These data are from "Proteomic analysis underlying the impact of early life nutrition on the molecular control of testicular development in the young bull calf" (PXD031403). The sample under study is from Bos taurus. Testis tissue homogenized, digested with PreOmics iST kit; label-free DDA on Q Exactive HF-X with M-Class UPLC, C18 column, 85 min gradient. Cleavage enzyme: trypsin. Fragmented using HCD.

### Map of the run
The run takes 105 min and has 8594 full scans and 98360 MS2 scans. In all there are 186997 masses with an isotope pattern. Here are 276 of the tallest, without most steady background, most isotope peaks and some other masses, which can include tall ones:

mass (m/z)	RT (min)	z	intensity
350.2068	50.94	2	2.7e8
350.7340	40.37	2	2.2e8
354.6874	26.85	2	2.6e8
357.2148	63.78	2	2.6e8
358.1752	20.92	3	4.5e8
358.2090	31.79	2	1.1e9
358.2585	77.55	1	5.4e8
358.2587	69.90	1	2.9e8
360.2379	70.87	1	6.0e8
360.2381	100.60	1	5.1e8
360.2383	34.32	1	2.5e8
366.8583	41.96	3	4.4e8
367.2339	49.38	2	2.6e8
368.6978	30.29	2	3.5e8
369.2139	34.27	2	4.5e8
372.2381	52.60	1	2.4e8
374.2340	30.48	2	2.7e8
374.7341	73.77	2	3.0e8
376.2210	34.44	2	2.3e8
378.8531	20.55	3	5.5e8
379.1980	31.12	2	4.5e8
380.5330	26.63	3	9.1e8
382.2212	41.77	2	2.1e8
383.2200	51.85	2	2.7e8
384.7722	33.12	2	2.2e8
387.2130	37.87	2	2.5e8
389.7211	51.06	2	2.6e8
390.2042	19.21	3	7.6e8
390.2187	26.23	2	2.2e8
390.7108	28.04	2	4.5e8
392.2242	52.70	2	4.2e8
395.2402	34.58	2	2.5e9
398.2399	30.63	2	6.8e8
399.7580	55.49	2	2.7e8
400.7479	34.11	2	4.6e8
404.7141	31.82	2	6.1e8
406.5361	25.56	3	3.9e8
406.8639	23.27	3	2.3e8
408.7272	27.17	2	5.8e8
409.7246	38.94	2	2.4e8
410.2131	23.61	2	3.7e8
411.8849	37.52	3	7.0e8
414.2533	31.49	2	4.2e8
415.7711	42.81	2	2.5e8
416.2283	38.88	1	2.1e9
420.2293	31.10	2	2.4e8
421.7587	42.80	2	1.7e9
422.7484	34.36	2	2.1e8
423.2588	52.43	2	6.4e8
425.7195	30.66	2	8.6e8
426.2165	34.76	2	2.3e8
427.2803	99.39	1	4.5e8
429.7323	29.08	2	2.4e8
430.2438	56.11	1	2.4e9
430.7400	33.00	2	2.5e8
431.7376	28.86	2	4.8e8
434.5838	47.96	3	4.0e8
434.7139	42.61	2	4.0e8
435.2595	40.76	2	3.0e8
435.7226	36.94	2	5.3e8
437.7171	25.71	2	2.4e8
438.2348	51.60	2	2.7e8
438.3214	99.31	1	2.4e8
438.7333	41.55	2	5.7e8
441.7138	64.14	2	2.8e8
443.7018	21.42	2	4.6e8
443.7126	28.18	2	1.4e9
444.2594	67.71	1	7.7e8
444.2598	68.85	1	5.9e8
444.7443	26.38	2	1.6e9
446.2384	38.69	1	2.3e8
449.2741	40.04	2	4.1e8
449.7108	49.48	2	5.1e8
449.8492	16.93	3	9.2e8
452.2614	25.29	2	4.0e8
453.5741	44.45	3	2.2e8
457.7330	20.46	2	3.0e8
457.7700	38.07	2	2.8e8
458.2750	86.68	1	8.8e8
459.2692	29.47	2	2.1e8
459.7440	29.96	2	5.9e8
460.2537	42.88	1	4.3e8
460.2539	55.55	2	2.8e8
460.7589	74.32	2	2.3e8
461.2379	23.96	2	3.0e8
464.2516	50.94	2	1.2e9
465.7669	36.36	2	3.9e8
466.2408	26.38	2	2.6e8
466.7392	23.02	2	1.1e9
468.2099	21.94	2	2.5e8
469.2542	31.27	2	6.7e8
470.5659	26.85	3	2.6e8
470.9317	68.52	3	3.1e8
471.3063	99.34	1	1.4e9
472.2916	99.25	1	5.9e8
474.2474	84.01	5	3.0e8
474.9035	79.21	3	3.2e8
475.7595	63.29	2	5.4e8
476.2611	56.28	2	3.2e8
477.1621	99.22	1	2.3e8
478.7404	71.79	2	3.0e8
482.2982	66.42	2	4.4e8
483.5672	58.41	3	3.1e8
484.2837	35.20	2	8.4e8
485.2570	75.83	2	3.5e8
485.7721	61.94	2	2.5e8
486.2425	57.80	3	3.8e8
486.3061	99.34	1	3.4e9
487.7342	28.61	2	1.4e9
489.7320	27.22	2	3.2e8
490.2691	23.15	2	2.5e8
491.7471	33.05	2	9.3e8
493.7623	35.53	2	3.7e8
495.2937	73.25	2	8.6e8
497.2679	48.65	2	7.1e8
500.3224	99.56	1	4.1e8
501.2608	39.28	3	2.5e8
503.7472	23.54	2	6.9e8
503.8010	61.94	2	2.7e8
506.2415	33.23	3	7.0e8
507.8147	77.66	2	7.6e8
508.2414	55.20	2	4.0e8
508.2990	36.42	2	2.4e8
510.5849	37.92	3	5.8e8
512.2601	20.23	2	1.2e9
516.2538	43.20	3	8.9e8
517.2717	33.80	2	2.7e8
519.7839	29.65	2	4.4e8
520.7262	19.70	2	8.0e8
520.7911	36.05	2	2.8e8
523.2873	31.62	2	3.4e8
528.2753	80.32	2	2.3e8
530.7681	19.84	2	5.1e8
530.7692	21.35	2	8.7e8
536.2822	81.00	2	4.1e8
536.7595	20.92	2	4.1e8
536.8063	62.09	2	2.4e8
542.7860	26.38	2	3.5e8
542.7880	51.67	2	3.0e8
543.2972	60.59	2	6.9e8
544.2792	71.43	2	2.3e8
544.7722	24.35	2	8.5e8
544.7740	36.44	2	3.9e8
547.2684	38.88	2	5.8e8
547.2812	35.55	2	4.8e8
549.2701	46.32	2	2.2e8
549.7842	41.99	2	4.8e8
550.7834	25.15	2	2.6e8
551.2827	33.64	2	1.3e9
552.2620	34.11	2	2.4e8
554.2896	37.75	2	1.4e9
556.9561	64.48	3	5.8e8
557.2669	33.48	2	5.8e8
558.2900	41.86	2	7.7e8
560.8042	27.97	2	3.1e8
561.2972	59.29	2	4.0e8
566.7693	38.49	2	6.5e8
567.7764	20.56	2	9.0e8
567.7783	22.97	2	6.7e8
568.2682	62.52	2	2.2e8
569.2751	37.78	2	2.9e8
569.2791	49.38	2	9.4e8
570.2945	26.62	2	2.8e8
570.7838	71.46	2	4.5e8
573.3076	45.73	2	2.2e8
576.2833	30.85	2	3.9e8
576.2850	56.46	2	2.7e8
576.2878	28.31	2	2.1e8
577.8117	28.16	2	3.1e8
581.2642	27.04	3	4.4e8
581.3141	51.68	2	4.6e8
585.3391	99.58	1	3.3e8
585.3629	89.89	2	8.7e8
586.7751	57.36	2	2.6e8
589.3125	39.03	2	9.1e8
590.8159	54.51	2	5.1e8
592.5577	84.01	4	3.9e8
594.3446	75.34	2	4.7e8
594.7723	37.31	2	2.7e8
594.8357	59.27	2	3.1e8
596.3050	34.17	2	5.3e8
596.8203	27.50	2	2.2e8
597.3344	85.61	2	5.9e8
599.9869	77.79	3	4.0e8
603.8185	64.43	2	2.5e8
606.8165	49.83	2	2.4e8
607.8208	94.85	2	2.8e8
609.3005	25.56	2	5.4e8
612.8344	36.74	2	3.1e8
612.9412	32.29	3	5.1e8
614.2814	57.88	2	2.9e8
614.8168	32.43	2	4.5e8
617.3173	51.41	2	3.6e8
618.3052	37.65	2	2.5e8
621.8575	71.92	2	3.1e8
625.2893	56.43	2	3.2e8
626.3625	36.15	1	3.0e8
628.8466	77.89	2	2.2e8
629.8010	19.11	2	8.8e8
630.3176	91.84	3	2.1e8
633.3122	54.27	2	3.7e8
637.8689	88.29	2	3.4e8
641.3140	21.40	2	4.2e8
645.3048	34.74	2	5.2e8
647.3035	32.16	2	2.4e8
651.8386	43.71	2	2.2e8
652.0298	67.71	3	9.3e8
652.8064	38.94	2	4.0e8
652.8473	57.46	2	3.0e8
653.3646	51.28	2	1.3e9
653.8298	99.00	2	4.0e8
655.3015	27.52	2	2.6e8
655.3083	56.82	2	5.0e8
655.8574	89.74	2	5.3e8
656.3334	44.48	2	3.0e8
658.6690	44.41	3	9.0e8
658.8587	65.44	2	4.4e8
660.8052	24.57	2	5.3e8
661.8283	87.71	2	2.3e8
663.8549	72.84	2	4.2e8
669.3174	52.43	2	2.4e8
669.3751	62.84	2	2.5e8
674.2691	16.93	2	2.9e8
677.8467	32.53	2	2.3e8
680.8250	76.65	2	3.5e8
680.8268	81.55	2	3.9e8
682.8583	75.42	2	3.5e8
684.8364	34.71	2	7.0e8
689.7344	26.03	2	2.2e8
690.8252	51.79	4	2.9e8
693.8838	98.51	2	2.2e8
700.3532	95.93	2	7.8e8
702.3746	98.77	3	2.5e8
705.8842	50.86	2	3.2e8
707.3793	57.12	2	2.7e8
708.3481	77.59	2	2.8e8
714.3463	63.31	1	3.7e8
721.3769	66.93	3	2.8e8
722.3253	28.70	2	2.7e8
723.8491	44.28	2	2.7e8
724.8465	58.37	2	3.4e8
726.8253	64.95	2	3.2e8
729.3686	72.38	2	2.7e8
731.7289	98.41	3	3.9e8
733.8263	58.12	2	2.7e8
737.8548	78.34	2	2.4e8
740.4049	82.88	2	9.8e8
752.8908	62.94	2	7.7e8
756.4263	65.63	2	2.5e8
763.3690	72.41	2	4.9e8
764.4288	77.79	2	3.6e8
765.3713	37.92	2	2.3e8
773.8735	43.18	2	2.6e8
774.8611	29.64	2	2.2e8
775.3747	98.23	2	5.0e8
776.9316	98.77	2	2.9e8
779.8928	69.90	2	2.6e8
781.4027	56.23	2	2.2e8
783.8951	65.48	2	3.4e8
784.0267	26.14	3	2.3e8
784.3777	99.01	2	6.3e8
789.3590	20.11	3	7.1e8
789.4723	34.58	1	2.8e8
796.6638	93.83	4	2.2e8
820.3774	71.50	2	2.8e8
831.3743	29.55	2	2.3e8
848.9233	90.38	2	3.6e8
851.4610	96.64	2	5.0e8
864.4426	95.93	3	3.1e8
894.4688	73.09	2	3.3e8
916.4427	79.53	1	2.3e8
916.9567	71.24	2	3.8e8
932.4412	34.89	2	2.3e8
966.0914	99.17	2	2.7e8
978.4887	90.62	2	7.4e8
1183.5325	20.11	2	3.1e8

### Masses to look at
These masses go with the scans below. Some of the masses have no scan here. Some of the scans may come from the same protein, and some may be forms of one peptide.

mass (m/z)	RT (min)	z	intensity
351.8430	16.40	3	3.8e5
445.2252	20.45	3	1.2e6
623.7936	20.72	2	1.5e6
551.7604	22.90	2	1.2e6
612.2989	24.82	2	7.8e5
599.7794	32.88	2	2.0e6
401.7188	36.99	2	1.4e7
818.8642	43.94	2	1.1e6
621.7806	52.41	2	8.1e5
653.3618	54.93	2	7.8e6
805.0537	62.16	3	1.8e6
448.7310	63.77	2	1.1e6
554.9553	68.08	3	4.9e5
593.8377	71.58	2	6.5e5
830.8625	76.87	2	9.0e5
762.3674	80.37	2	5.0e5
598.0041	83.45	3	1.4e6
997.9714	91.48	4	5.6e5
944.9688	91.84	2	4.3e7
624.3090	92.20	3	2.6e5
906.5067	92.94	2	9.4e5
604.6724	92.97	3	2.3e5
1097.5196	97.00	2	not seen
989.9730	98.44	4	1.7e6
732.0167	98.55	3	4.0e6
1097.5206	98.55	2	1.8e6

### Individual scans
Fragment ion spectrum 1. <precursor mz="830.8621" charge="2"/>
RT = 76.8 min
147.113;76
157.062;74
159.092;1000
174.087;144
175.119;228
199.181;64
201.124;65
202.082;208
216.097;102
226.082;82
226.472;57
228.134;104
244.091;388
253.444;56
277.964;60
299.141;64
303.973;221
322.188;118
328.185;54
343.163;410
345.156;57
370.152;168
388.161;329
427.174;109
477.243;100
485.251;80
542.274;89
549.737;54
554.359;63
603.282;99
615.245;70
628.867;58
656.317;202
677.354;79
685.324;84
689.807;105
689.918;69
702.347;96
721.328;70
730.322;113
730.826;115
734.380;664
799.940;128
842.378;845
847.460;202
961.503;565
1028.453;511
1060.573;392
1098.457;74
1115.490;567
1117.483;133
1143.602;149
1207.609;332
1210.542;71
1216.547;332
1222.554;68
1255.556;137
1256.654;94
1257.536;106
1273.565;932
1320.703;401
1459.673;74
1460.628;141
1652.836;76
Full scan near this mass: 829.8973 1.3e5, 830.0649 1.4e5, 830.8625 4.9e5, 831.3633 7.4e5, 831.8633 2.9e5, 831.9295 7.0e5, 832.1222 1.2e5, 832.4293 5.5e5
Possible identities: {"NSWGTSWGENGYFR": 0.99}
From: Dipeptidyl peptidase 1 (CTSC, Q3ZCJ8)
Peak annotations: imm W (159.092); a2 (174.087); y1 (175.119); b2 (202.082); internal EN-CO (216.097); internal EN-H2O (226.082); internal EN (244.091); y2 (322.188); internal WGT (345.156); b3-H2O (370.152); b3 (388.161); b4-H2O (427.174); y3 (485.251); y4 (542.274); y9-NH3++ (549.737); y5 (656.317); y12++ (730.322); y12++ iso1 (730.826); y7 (842.378); y8 (1028.453); y9-NH3 (1098.457); y9 (1115.490); y10 (1216.547); y11-H2O (1255.556); y11 (1273.565)

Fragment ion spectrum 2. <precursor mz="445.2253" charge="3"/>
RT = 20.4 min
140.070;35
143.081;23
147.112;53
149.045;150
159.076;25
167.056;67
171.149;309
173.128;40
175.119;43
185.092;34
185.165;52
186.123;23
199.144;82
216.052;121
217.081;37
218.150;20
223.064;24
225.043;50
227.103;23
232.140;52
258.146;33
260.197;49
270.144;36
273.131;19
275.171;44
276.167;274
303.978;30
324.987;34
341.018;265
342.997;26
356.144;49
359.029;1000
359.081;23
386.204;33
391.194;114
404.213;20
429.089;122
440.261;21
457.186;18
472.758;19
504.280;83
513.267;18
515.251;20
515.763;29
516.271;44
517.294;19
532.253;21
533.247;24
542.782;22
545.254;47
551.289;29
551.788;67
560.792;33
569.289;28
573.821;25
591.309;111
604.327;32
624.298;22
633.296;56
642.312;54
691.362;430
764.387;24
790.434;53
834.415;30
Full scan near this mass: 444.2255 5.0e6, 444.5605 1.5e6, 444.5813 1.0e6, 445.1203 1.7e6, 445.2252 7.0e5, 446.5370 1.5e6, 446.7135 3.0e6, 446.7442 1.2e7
Possible identities: {"TGKPEETSLDTR": 0.99}
From: Replication termination factor 2 (RTF2, Q0VCR1)
Peak annotations: b2 (159.076); y1 (175.119); b3-NH3 (270.144); y2 (276.167); y3 (391.194); y4 (504.280); b5 (513.267); y9-H2O++ (515.251); y5 (591.309); b6-H2O (624.298); b6 (642.312)

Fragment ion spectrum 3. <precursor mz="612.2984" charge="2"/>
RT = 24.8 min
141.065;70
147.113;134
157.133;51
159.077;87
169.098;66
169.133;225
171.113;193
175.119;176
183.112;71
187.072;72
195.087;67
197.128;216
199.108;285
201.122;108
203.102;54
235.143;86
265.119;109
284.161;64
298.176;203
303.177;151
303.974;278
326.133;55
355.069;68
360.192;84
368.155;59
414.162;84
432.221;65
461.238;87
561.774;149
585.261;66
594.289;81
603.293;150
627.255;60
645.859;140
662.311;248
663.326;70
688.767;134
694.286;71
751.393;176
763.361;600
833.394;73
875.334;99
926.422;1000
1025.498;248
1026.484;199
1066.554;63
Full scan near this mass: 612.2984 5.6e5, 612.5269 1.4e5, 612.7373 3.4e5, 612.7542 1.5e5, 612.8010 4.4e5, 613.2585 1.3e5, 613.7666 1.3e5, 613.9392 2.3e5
Possible identities: {"TPVYTTEEQR": 0.99}
From: Multimerin-2 (MMRN2, E1BJW3)
Peak annotations: internal PV-CO (169.133); a2 (171.113); y1 (175.119); internal PV (197.128); b2 (199.108); internal TT (203.102); internal YT (265.119); b3 (298.176); y2 (303.177); internal PVY (360.192); y3 (432.221); b4 (461.238); y9++ (561.774); prec-H2O++ (603.293); y5 (662.311); y6 (763.361); y7 (926.422); y8 (1025.498)

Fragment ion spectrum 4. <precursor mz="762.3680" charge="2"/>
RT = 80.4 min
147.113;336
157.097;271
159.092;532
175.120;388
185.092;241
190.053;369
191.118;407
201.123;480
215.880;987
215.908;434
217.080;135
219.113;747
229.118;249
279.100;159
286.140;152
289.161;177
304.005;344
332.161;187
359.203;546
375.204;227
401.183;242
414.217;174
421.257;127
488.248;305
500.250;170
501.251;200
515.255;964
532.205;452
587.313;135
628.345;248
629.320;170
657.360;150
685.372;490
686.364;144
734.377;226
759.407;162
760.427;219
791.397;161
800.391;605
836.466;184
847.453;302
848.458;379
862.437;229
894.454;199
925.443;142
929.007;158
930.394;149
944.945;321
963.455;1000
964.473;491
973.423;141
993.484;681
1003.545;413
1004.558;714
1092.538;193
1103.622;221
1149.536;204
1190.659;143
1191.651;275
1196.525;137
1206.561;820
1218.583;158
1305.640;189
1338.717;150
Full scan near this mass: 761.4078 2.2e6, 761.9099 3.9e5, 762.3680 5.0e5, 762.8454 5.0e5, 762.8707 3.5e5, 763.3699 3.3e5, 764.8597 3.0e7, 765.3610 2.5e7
Possible identities: {"AFVGWYN(+0.98)GLPENR": 0.99}
From: NADPH:adrenodoxin oxidoreductase, mitochondrial (FDXR, P08165)
Peak annotations: imm W (159.092); y1 (175.120); a2 (191.118); b2 (219.113); internal N(+0.98)GL (286.140); y2 (289.161); b4 (375.204); y3-NH3 (401.183); y4 (515.255); y5 (628.345); y6 (685.372); y7 (800.391); y8 (963.455); y9 (1149.536); y10 (1206.561); y11 (1305.640)

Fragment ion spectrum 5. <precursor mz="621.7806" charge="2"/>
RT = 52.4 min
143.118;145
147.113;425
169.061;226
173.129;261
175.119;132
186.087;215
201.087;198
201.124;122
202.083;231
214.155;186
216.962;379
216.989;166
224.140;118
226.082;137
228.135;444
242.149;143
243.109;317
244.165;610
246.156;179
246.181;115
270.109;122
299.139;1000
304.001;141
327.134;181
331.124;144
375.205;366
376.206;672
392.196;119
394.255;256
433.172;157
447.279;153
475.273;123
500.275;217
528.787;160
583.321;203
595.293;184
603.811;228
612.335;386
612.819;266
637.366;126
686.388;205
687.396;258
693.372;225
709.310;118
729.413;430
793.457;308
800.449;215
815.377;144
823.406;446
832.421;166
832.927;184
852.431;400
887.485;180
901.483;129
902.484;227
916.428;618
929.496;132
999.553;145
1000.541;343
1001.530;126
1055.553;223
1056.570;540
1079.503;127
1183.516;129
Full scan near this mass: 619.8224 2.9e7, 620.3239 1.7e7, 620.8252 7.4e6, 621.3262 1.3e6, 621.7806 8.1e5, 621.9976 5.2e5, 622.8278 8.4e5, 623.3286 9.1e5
Possible identities: {"YYTYM(+15.99)IMNK": 0.95}
From: Complement C3 (C3, Q2UVX4)
Peak annotations: y1 (147.113); a2 (299.139); b2 (327.134); y3 (392.196); y6 (815.377); y7-CH4SO (852.431); y7 (916.428)

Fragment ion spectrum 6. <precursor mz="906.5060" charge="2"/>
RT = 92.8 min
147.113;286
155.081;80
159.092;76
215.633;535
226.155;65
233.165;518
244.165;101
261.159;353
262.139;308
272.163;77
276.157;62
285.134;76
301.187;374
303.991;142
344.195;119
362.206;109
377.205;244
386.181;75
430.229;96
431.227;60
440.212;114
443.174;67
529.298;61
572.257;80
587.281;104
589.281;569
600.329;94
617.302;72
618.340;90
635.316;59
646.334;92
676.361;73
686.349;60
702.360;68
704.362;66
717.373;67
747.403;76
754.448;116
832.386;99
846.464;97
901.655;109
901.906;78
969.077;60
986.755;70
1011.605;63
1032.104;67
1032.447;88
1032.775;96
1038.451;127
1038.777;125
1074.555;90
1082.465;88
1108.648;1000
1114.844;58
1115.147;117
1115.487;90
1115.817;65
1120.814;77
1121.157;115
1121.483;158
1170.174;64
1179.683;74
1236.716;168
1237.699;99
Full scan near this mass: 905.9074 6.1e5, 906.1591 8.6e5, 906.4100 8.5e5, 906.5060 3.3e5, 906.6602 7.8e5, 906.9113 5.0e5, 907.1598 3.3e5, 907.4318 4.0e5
Possible identities: {"LFVSEGAPGSLPVLAAAGR": 0.90}
From: Methionine--tRNA ligase, cytoplasmic (MARS1, Q2T9L8)
Peak annotations: a2 (233.165); b2 (261.159); b7-H2O (686.349); b7 (704.362); y8 (754.448); y11 (1011.605); y12 (1108.648); y13 (1179.683); y14 (1236.716)

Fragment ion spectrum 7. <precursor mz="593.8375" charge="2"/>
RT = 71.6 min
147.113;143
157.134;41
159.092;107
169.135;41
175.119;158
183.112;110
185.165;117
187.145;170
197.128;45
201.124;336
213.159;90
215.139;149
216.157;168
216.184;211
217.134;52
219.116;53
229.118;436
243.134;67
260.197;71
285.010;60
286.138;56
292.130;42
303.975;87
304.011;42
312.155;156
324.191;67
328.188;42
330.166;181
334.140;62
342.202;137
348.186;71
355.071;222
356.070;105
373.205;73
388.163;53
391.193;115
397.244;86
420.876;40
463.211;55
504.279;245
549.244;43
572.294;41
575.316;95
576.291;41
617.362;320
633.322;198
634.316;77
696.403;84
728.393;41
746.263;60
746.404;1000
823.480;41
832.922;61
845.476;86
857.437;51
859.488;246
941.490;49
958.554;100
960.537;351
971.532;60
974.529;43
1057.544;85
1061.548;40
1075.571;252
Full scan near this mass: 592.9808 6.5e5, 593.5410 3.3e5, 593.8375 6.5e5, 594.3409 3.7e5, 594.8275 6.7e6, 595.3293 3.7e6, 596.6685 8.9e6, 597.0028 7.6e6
Possible identities: {"EVLVLGLDGSGK": 0.99}
From: ADP ribosylation factor like GTPase 10 (ARL10, A0AAA9S951)
Peak annotations: y1 (147.113); a2 (201.124); b2 (229.118); internal GLD (286.138); b3-H2O (324.191); b3 (342.202); y4 (348.186); y5 (463.211); y6 (576.291); y7 (633.322); y8-H2O (728.393); y8 (746.404); y9 (845.476); y10 (958.554)
Another precursor seems to contribute: IDTIEIITDR/2 at m/z 594.83, with y1 (175.119); b3 (330.166); y3 (391.193); y4 (504.279); b5 (572.294); y5 (617.362); y7 (859.488); y8 (960.537)

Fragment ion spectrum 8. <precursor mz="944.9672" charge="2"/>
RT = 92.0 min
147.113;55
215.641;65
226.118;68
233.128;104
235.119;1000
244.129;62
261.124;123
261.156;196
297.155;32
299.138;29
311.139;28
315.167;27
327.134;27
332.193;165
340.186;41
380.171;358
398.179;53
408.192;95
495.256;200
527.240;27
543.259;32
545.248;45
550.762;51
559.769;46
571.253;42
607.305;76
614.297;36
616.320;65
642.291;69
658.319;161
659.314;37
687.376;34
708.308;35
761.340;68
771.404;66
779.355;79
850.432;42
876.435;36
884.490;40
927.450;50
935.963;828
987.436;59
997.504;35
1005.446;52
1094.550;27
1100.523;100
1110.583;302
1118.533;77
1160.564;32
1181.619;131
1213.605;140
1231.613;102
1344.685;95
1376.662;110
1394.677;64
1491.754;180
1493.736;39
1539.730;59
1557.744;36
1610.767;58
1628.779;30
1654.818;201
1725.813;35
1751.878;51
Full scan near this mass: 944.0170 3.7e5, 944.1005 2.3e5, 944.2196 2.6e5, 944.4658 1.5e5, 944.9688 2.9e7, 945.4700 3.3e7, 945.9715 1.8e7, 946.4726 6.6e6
Possible identities: {"HPYFYAPELLYYANK": 0.99}
From: Albumin (ALB, P02769)
Peak annotations: y1 (147.113); internal PY-CO (233.128); b2 (235.119); y2-NH3 (244.129); internal PY (261.124); y2 (261.156); internal YY-CO (299.138); internal YF (311.139); y3-NH3 (315.167); internal YY (327.134); y3 (332.193); internal PEL (340.186); b3-H2O (380.171); b3 (398.179); internal PYF (408.192); y4 (495.256); b4-H2O (527.240); b4 (545.248); b9-H2O++ (550.762); b9++ (559.769); internal PYFY (571.253); b10-H2O++ (607.305); internal PYFYA (642.291); y5 (658.319); b5 (708.308); b6-H2O (761.340); y6 (771.404); b6 (779.355); y14++ (876.435); y7 (884.490); prec-H2O++ (935.963); b8-H2O (987.436); b8 (1005.446); b9-H2O (1100.523); y9 (1110.583); b9 (1118.533); y10 (1181.619); b10-H2O (1213.605); b10 (1231.613); y11 (1344.685); b11-H2O (1376.662); b11 (1394.677); y12 (1491.754); b12-H2O (1539.730); b12 (1557.744); b13-H2O (1610.767); b13 (1628.779); y13 (1654.818); y14 (1751.878)

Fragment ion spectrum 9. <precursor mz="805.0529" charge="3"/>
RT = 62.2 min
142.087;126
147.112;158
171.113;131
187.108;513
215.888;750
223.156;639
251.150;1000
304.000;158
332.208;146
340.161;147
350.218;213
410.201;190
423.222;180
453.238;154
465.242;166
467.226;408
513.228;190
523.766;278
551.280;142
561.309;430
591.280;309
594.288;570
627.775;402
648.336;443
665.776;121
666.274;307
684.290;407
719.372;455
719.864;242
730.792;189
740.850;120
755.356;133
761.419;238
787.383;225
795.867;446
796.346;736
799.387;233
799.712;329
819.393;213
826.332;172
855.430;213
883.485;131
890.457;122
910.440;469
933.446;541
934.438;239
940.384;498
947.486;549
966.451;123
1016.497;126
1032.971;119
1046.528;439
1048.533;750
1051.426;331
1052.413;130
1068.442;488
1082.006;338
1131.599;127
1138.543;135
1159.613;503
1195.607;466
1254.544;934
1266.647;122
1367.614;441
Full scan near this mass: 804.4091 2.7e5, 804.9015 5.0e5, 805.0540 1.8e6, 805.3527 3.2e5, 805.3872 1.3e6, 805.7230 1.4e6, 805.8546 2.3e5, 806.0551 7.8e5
Possible identities: {"HLVDEPQNLIK(+58.01)QNC(+57.02)DQFEK": 0.75, "anything else": 0.25}
From: Albumin (ALB, P02769), if the peptide is right
Peak annotations: y1 (147.112); a2 (223.156); b2 (251.150); b3-H2O (332.208); internal PQN (340.161); b3 (350.218); b7++ (410.201); y3 (423.222); b4 (465.242); b8++ (467.226); b9++ (523.766); y4 (551.280); b5 (594.288); y9++ (627.775); y11++ (740.850); prec-NH3+++ (799.387); b7 (819.393); y6 (826.332); y14++ (910.440); b8 (933.446); y7 (940.384); y15-NH3++ (966.451); b9 (1046.528); y8-NH3 (1051.426); y8 (1068.442); y17++ (1082.006); y18++ (1138.543); b10 (1159.613); y9 (1254.544); y10 (1367.614)

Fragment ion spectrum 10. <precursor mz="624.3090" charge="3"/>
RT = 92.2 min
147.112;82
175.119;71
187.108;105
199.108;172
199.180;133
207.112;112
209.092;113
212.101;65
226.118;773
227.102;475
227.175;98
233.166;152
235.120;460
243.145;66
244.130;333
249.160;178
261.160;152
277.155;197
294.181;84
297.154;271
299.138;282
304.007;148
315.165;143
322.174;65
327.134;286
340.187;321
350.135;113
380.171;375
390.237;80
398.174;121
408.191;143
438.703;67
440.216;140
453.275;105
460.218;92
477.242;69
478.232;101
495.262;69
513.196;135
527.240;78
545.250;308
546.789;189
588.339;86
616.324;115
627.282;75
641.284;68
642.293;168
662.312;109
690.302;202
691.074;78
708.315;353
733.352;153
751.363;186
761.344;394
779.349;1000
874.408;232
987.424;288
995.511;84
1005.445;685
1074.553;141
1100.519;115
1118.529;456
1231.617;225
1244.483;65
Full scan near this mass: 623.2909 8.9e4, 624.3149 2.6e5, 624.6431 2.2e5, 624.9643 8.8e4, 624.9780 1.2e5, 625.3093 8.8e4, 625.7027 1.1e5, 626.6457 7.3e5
Possible identities: unknown

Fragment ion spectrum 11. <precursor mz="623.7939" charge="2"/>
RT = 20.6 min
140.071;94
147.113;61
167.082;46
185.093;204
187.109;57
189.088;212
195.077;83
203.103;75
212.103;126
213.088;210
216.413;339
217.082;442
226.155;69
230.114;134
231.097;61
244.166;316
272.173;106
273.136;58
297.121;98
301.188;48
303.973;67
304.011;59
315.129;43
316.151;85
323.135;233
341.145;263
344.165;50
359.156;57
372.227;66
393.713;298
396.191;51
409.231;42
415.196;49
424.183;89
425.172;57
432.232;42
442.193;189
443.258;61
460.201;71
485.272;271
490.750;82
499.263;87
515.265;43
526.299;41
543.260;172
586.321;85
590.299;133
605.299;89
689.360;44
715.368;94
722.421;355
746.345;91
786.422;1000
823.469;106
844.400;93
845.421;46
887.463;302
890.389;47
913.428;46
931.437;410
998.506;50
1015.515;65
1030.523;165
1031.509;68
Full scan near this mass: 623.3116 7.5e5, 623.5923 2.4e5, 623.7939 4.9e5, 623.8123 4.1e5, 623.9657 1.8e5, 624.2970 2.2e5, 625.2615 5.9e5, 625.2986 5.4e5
Possible identities: {"SEVSEETPGPSK": 0.95}
From: Replication termination factor 2 (RTF2, Q0VCR1)
Peak annotations: y1 (147.113); a2 (189.088); b2 (217.082); b3 (316.151); y5 (485.272); y6 (586.321); y7 (715.368); y8 (844.400); y9-H2O (913.428); y9 (931.437)
Another precursor seems to contribute: ETQTPVM(+15.99)AQPK/2 at m/z 623.31, with b2 (231.097); y2 (244.166); b3 (359.156); y3 (372.227); y4 (443.258); b4 (460.201); y5 (590.299); y7 (786.422); y8 (887.463)

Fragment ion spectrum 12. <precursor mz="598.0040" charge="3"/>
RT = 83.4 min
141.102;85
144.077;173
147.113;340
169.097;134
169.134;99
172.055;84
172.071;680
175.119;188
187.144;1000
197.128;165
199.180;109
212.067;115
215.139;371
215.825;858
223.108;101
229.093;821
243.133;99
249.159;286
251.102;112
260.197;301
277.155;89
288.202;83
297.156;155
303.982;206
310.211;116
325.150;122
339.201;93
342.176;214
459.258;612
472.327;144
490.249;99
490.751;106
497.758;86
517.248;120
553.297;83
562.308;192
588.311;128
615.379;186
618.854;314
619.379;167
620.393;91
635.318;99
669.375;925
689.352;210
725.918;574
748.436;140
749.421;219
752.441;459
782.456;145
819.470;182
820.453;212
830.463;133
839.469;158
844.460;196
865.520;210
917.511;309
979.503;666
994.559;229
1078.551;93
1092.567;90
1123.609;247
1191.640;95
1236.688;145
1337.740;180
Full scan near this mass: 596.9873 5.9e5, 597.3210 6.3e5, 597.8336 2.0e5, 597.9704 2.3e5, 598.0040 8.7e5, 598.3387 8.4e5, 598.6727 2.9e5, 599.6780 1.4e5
Possible identities: {"NGGLITLEELHQQVLK": 0.99}
From: Vacuolar-sorting protein SNF8 (SNF8, A0A3Q1MMK5)
Peak annotations: a2 (144.077); y1 (147.113); b2 (172.071); internal IT-CO (187.144); internal IT-H2O (197.128); b3-NH3 (212.067); internal IT (215.139); b3 (229.093); internal LE (243.133); y2 (260.197); b4-NH3 (325.150); b4 (342.176); y9-H2O++ (553.297); y9++ (562.308); y5 (615.379); y10++ (618.854); y11++ (669.375); y12++ (725.918); y6 (752.441); y13++ (782.456); y15-H2O++ (830.463); y15++ (839.469); y7 (865.520); y8 (994.559); y9 (1123.609); y10 (1236.688); y11 (1337.740)

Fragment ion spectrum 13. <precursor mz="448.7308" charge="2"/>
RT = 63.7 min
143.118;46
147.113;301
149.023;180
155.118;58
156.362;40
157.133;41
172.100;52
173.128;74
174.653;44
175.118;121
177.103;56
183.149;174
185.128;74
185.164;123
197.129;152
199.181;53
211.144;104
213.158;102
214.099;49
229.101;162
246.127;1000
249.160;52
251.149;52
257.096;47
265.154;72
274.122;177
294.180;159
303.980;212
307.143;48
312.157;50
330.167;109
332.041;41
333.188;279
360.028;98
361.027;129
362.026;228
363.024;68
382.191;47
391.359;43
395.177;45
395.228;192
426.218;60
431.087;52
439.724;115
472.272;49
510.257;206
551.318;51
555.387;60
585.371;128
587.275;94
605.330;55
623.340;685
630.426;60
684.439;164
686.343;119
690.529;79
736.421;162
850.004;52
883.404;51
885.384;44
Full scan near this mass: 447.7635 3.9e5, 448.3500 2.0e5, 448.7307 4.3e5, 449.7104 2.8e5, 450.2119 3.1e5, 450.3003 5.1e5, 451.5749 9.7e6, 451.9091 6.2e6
Possible identities: {"C(+57.02)LLDTFK": 0.99}
From: Integrin-linked kinase-associated serine/threonine phosphatase 2C (ILKAP, Q0IIF0)
Peak annotations: y1 (147.113); a2 (246.127); b2 (274.122); y2 (294.180); internal LDT-H2O (312.157); internal LDT (330.167); y3 (395.228); prec-H2O++ (439.724); y4 (510.257); y5-H2O (605.330); y5 (623.340); y6 (736.421)

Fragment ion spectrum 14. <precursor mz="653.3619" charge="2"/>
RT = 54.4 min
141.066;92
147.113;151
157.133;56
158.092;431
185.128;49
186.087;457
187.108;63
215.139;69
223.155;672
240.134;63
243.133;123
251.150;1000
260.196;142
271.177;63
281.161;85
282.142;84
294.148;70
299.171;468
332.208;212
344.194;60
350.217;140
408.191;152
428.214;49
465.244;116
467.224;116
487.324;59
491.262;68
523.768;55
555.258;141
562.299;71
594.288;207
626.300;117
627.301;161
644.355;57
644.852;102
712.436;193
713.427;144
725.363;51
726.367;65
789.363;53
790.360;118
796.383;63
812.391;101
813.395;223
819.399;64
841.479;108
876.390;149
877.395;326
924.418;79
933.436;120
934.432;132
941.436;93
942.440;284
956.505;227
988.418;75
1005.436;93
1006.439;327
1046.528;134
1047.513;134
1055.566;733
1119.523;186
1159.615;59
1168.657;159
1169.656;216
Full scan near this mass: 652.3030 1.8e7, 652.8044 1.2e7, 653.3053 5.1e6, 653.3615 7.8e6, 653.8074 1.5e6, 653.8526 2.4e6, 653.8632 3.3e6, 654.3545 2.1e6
Possible identities: {"HLVDEPQNLIK": 0.99}
From: Albumin (ALB, P02769)
Peak annotations: y1 (147.113); a2 (223.155); b2 (251.150); y2 (260.196); b3-H2O (332.208); b3 (350.217); b4 (465.244); b8++ (467.224); y4 (487.324); b9++ (523.768); b5 (594.288); prec-H2O++ (644.355); prec-NH3++ (644.852); y6 (712.436); b7 (819.399); y7 (841.479); b8 (933.436); b8 iso1 (934.432); y8 (956.505); b9 (1046.528); y9 (1055.566); b10 (1159.615); y10 (1168.657); y10 iso1 (1169.656)
Another precursor seems to contribute: NALESYAFNM(+15.99)K/2 at m/z 652.30, with b2 (186.087); y2 (294.148); b3 (299.171); y3 (408.191); b4 (428.214); y4 (555.258); y5 (626.300); y6 (789.363); y7 (876.390); y8 (1005.436)

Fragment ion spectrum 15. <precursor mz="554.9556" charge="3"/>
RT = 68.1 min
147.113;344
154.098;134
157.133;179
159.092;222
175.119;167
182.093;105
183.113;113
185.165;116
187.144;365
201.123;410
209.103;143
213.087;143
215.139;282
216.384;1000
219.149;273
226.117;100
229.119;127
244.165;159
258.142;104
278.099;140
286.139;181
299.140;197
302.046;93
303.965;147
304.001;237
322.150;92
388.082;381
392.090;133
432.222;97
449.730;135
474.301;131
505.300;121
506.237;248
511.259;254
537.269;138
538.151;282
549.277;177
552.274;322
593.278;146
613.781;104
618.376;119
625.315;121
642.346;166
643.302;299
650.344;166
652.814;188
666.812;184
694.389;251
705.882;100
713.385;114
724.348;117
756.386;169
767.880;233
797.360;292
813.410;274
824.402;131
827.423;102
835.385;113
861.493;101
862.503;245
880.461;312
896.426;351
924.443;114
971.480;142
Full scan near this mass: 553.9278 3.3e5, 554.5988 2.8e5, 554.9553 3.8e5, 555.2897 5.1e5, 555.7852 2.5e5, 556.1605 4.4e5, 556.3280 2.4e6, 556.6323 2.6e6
Possible identities: unidentified

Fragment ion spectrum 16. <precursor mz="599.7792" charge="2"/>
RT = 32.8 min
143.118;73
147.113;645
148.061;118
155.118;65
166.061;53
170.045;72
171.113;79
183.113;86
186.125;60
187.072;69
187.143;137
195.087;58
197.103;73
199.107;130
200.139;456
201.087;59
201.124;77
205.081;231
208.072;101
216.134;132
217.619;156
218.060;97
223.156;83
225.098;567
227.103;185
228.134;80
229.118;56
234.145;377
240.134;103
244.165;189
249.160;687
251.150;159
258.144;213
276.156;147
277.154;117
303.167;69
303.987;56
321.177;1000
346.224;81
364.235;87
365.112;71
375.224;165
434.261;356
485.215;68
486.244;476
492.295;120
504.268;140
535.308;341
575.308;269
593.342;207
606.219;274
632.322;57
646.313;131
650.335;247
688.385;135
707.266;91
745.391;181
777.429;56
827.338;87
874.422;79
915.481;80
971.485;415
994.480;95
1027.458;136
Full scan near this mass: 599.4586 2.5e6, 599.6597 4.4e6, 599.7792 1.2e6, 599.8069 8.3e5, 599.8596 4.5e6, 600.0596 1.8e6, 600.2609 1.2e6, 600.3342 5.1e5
Possible identities: {"HLIQTPSGC(+57.02)GE": 0.99}
From: Complement C3 (C3, Q2UVX4)
Peak annotations: y1 (148.061); y2-H2O (187.072); y2 (205.081); a2 (223.156); b2 (251.150); b3-H2O (346.224); b3 (364.235); y3 (365.112); b4 (492.295); b5 (593.342); y6 (606.219); y7 (707.266); b7 (777.429); b9 (994.480)

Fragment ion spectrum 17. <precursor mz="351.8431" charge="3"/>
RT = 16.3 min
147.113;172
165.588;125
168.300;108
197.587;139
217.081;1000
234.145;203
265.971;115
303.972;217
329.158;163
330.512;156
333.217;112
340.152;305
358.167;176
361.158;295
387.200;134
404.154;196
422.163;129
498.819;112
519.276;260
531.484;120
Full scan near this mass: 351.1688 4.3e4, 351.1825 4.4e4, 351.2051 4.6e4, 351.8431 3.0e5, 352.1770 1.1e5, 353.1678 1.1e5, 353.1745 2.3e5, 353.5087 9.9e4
Possible identities: {"HM(+15.99)HIADVSK": 0.99}
From: Syntaxin-binding protein 1 (STXBP2, F1MHC2)
Peak annotations: y1 (147.113); y2 (234.145); prec-CH4SO+++ (330.512); y3 (333.217); b6++ (361.158); b3-H2O (404.154); b3 (422.163); y5 (519.276)

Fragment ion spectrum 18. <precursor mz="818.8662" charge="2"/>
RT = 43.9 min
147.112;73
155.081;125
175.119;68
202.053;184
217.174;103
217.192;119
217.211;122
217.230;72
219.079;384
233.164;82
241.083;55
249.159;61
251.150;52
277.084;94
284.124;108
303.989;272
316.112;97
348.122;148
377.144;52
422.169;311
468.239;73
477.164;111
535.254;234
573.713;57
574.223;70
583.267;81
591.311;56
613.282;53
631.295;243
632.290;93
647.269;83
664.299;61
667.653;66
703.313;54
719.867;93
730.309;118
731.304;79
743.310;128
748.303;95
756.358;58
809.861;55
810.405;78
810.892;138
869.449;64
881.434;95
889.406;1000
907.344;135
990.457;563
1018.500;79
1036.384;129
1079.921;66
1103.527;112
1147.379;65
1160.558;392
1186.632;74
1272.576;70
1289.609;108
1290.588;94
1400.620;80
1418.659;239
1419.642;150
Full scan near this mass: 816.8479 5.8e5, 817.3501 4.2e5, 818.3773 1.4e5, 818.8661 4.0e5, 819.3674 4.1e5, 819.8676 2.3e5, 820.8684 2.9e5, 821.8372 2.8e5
Possible identities: {"AM(+15.99)EEGLTPQEIC(+57.02)DK": 0.99}
From: Methionine--tRNA ligase, cytoplasmic (MARS1, Q2T9L8)
Peak annotations: y1 (147.112); b2-CH4SO (155.081); b2 (219.079); internal M(+15.99)E (277.084); b3-CH4SO (284.124); internal EEG (316.112); b3 (348.122); y3 (422.169); b4 (477.164); y4 (535.254); b6-CH4SO (583.267); b6 (647.269); y5 (664.299); b7-H2O (730.309); prec-H2O++ (809.861); y7 (889.406); y8 (990.457); y9 (1103.527); y10 (1160.558); y11-NH3 (1272.576); y11 (1289.609); y12-H2O (1400.620); y12 (1418.659)

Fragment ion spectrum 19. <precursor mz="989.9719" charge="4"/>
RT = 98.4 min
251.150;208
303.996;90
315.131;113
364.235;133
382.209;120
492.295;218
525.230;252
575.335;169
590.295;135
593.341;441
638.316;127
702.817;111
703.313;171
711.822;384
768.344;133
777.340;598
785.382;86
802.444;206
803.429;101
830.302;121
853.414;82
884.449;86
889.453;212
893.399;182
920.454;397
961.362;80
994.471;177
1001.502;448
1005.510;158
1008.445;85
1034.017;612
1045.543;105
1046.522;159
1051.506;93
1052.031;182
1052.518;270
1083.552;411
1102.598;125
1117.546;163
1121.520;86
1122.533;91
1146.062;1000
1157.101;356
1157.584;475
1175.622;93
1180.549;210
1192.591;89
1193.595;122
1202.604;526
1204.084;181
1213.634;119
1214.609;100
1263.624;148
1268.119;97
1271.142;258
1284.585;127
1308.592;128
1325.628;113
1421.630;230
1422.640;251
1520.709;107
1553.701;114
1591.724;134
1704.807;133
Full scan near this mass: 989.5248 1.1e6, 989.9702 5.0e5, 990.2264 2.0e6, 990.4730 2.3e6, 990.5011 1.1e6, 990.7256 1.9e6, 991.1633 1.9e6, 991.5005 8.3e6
Against scan 16, the neutral mass is about 2758.31 Da heavier. The peaks in common include scan 16's b2, b3, b4, b5 and b9.
Possible identities: {"HLIQTPSGC(+57.02)GEQNMIGMTPTVIAVHYLDSTDQWEK": 0.99}
From: Complement C3 (C3, Q2UVX4)
Peak annotations: b2 (251.150); internal GEQ (315.131); b3 (364.235); b4 (492.295); b5-H2O (575.335); y4 (590.295); b5 (593.341); b13-H2O++ (702.817); b13-NH3++ (703.313); b13++ (711.822); b14-H2O++ (768.344); b14++ (777.340); y7 (893.399); b9 (994.471); y17++ (1001.502); y8 (1008.445); b10 (1051.506); y18++ (1052.031); y19++ (1117.546); y9 (1121.520); y9 iso1 (1122.533); y20++ (1146.062); b11 (1180.549); y21-H2O++ (1193.595); y21++ (1202.604); y22++ (1268.119); y10 (1284.585); b12 (1308.592); y11 (1421.630); b13 (1422.640); y12 (1520.709); b14 (1553.701); y13 (1591.724); y14 (1704.807)

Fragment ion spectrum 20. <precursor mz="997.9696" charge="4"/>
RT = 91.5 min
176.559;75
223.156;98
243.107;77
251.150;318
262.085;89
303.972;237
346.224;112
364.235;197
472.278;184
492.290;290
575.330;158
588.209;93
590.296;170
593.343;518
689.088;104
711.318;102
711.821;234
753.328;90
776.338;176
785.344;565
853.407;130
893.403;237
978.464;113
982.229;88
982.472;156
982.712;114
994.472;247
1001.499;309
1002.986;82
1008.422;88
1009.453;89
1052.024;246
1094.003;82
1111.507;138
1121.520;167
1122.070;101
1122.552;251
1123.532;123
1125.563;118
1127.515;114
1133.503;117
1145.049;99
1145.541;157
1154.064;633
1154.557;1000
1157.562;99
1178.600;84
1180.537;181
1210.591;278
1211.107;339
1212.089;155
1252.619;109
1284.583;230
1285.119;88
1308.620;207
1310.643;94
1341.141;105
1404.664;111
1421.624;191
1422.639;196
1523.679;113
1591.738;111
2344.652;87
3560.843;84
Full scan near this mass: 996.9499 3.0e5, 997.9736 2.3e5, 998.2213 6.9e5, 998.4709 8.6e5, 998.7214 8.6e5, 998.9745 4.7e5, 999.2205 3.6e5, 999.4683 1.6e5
Relative to scan 19, this peptide measures about 31.99 Da heavier. Shared peaks include that scan's y7, y8, y9, y10, y11, y13, y17++ and y18++.
Possible identities: {"HLIQTPSGC(+57.02)GEQNM(+15.99)IGM(+15.99)TPTVIAVHYLDSTDQWEK": 0.99}
From: Complement C3 (C3, Q2UVX4)
Peak annotations: a2 (223.156); internal QN (243.107); b2 (251.150); internal NM(+15.99) (262.085); b3-H2O (346.224); b3 (364.235); b4 (492.290); b5-H2O (575.330); internal PSGC(+57.02)GE (588.209); y4 (590.296); b5 (593.343); y11++ (711.318); b13++ (711.821); b14-H2O++ (776.338); b14++ (785.344); y7 (893.403); b9 (994.472); y17++ (1001.499); y8 (1008.422); y18++ (1052.024); y9 (1121.520); y19++ (1125.563); y20-H2O++ (1145.049); y20-NH3++ (1145.541); y20++ (1154.064); y20++ iso1 (1154.557); y21-CH4SO++ (1178.600); b11 (1180.537); y21++ (1210.591); y10 (1284.583); b12 (1308.620); y23++ (1341.141); y11 (1421.624); b13 (1422.639); y13 (1591.738)

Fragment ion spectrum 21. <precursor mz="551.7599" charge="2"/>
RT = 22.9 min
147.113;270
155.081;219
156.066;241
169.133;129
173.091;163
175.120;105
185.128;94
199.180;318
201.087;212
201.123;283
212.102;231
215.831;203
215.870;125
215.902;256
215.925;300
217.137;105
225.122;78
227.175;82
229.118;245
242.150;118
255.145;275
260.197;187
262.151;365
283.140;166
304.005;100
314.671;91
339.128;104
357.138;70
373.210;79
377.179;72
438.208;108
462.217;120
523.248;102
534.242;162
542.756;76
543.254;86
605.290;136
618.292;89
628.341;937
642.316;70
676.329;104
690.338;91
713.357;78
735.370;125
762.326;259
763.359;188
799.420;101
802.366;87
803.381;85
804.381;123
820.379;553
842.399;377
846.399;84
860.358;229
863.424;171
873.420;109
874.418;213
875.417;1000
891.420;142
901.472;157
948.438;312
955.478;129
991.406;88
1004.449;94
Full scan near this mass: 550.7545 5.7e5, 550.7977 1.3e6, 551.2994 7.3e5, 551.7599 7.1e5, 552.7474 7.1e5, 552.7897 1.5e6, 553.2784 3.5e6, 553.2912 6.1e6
Possible identities: {"GPGAGSALDDSR": 0.99}
From: AP-2 complex subunit alpha (AP2A1, A0A3Q1LVF9)
Peak annotations: b2 (155.081); y1 (175.120); b3 (212.102); a4 (255.145); y2 (262.151); b4 (283.140); y3 (377.179); y11++ (523.248); prec-H2O++ (542.756); prec-H2O++ iso1 (543.254); y5 (605.290); y6 (676.329); y7 (763.359); y8-H2O (802.366); y8 (820.379); y9 (891.420); y10 (948.438)

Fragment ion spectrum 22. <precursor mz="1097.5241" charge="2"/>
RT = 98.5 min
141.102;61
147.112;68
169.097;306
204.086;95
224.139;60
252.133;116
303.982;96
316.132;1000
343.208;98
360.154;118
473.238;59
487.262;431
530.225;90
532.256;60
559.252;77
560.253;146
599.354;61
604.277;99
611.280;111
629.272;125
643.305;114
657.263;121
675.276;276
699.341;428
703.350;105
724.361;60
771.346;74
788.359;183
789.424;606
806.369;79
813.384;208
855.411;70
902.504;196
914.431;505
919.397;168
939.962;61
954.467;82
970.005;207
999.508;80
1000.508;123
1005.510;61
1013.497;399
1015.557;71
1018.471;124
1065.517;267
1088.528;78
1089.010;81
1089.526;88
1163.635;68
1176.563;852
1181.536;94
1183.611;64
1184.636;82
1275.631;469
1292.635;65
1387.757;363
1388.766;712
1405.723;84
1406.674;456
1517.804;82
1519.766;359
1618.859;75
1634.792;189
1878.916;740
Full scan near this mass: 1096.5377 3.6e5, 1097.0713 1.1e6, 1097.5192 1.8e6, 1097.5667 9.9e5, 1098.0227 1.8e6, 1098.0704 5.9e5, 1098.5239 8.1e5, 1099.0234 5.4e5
Possible identities: {"PAM(+15.99)PFDLMVYVTNPDGSPAR": 0.98}
From: Complement C3 (C3, Q2UVX4)
Peak annotations: a2 (141.102); b2 (169.097); b3-CH4SO (252.133); b3 (316.132); y3 (343.208); internal PFD (360.154); internal PFDL (473.238); y5 (487.262); a5 (532.256); b5 (560.253); internal PFDLM (604.277); b6-CH4SO (611.280); b6-H2O (657.263); b6 (675.276); y7 (699.341); internal PFDLMV (703.350); b7-CH4SO (724.361); b7 (788.359); y8 (813.384); b8-CH4SO (855.411); y9 (914.431); b8 (919.397); y17++ (939.962); y10 (1013.497); b9 (1018.471); prec-CH4SO++ (1065.517); prec-NH3++ (1089.010); y11 (1176.563); b10 (1181.536); y12 (1275.631); y13 (1406.674); y14 (1519.766); y15 (1634.792); y17 (1878.916)

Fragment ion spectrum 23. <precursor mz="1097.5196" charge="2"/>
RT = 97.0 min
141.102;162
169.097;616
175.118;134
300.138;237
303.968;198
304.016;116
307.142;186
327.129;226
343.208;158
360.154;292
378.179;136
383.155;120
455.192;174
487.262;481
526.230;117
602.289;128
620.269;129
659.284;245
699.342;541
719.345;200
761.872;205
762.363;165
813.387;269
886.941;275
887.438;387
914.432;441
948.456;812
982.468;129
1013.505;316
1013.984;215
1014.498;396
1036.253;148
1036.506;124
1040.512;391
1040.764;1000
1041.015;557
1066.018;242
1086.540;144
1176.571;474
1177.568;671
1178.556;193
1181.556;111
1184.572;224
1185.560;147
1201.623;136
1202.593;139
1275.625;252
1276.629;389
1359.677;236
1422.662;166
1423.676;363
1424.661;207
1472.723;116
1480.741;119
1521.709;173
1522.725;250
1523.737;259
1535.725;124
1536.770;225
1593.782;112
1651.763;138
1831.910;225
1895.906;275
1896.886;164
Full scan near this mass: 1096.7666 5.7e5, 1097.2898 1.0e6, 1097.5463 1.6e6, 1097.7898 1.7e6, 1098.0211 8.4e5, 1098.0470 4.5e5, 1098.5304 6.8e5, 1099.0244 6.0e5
Same precursor as scan 22, but 2 min earlier. A modification may sit on another residue here, which would move the fragments between the two sites. Shared peaks include scan 22's y3, y5, y7, y8, y9, y10, y11 and y12.
Possible identities: {"PAMPFDLM(+15.99)VYVTNPDGSPAR": 0.99}
From: Complement C3 (C3, Q2UVX4)
Peak annotations: a2 (141.102); b2 (169.097); y1 (175.118); b3 (300.138); internal NPD (327.129); y3 (343.208); internal PFD (360.154); y5 (487.262); y6 (602.289); b6 (659.284); y7 (699.342); internal PFDLM(+15.99)V (719.345); y8 (813.387); y9 (914.432); y10 (1013.505); y11 (1176.571); y11 iso1 (1177.568); b10 (1181.556); y12 (1275.625); y12 iso1 (1276.629); y13 (1422.662); y14 (1535.725)

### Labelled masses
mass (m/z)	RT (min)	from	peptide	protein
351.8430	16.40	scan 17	HM(+15.99)HIADVSK	STXBP2
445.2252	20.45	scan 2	TGKPEETSLDTR	RTF2
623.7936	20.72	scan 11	SEVSEETPGPSK	RTF2
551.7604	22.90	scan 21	GPGAGSALDDSR	AP2A1
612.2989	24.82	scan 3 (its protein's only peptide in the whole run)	TPVYTTEEQR	MMRN2 (rests on one peptide)
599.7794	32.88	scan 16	HLIQTPSGC(+57.02)GE	C3
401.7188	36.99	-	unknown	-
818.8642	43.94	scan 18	AM(+15.99)EEGLTPQEIC(+57.02)DK	MARS1
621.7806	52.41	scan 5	YYTYM(+15.99)IMNK	C3
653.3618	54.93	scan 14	HLVDEPQNLIK	ALB
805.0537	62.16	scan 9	HLVDEPQNLIK(+58.01)QNC(+57.02)DQFEK (uncertain)	ALB, if the peptide is right
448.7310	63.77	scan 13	C(+57.02)LLDTFK	ILKAP
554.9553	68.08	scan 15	unknown	-
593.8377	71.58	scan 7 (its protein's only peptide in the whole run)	EVLVLGLDGSGK	ARL10 (rests on one peptide)
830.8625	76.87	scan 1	NSWGTSWGENGYFR	CTSC
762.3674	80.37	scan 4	AFVGWYN(+0.98)GLPENR	FDXR
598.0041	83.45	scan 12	NGGLITLEELHQQVLK	SNF8
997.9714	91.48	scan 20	HLIQTPSGC(+57.02)GEQNM(+15.99)IGM(+15.99)TPTVIAVHYLDSTDQWEK	C3
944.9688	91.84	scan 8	HPYFYAPELLYYANK	ALB
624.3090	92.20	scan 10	unknown	-
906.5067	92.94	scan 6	LFVSEGAPGSLPVLAAAGR	MARS1
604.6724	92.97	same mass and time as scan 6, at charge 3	LFVSEGAPGSLPVLAAAGR	MARS1
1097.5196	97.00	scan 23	PAMPFDLM(+15.99)VYVTNPDGSPAR	C3
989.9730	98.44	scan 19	HLIQTPSGC(+57.02)GEQNMIGMTPTVIAVHYLDSTDQWEK	C3
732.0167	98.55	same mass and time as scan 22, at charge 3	PAM(+15.99)PFDLMVYVTNPDGSPAR	C3
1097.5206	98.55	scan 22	PAM(+15.99)PFDLMVYVTNPDGSPAR	C3

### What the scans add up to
- Scans 2 and 11: 2 peptides of Replication termination factor 2 (RTF2, Q0VCR1). These scans cover residues 211-222 and 225-236 of its 299 residues.
- Scans 5, 16, 19, 20, 22 and 23: 4 peptides of Complement C3 (C3, Q2UVX4). These scans cover residues 365-384, 487-495 and 1001-1035 of its 1661 residues.
- Scans 6 and 18: 2 peptides of Methionine--tRNA ligase, cytoplasmic (MARS1, Q2T9L8). These scans cover residues 3-21 and 322-335 of its 898 residues.
- Scans 8 and 14: 2 peptides of Albumin (ALB, P02769). These scans cover residues 169-183 and 402-412 of its 607 residues. Scan 9 may belong here too.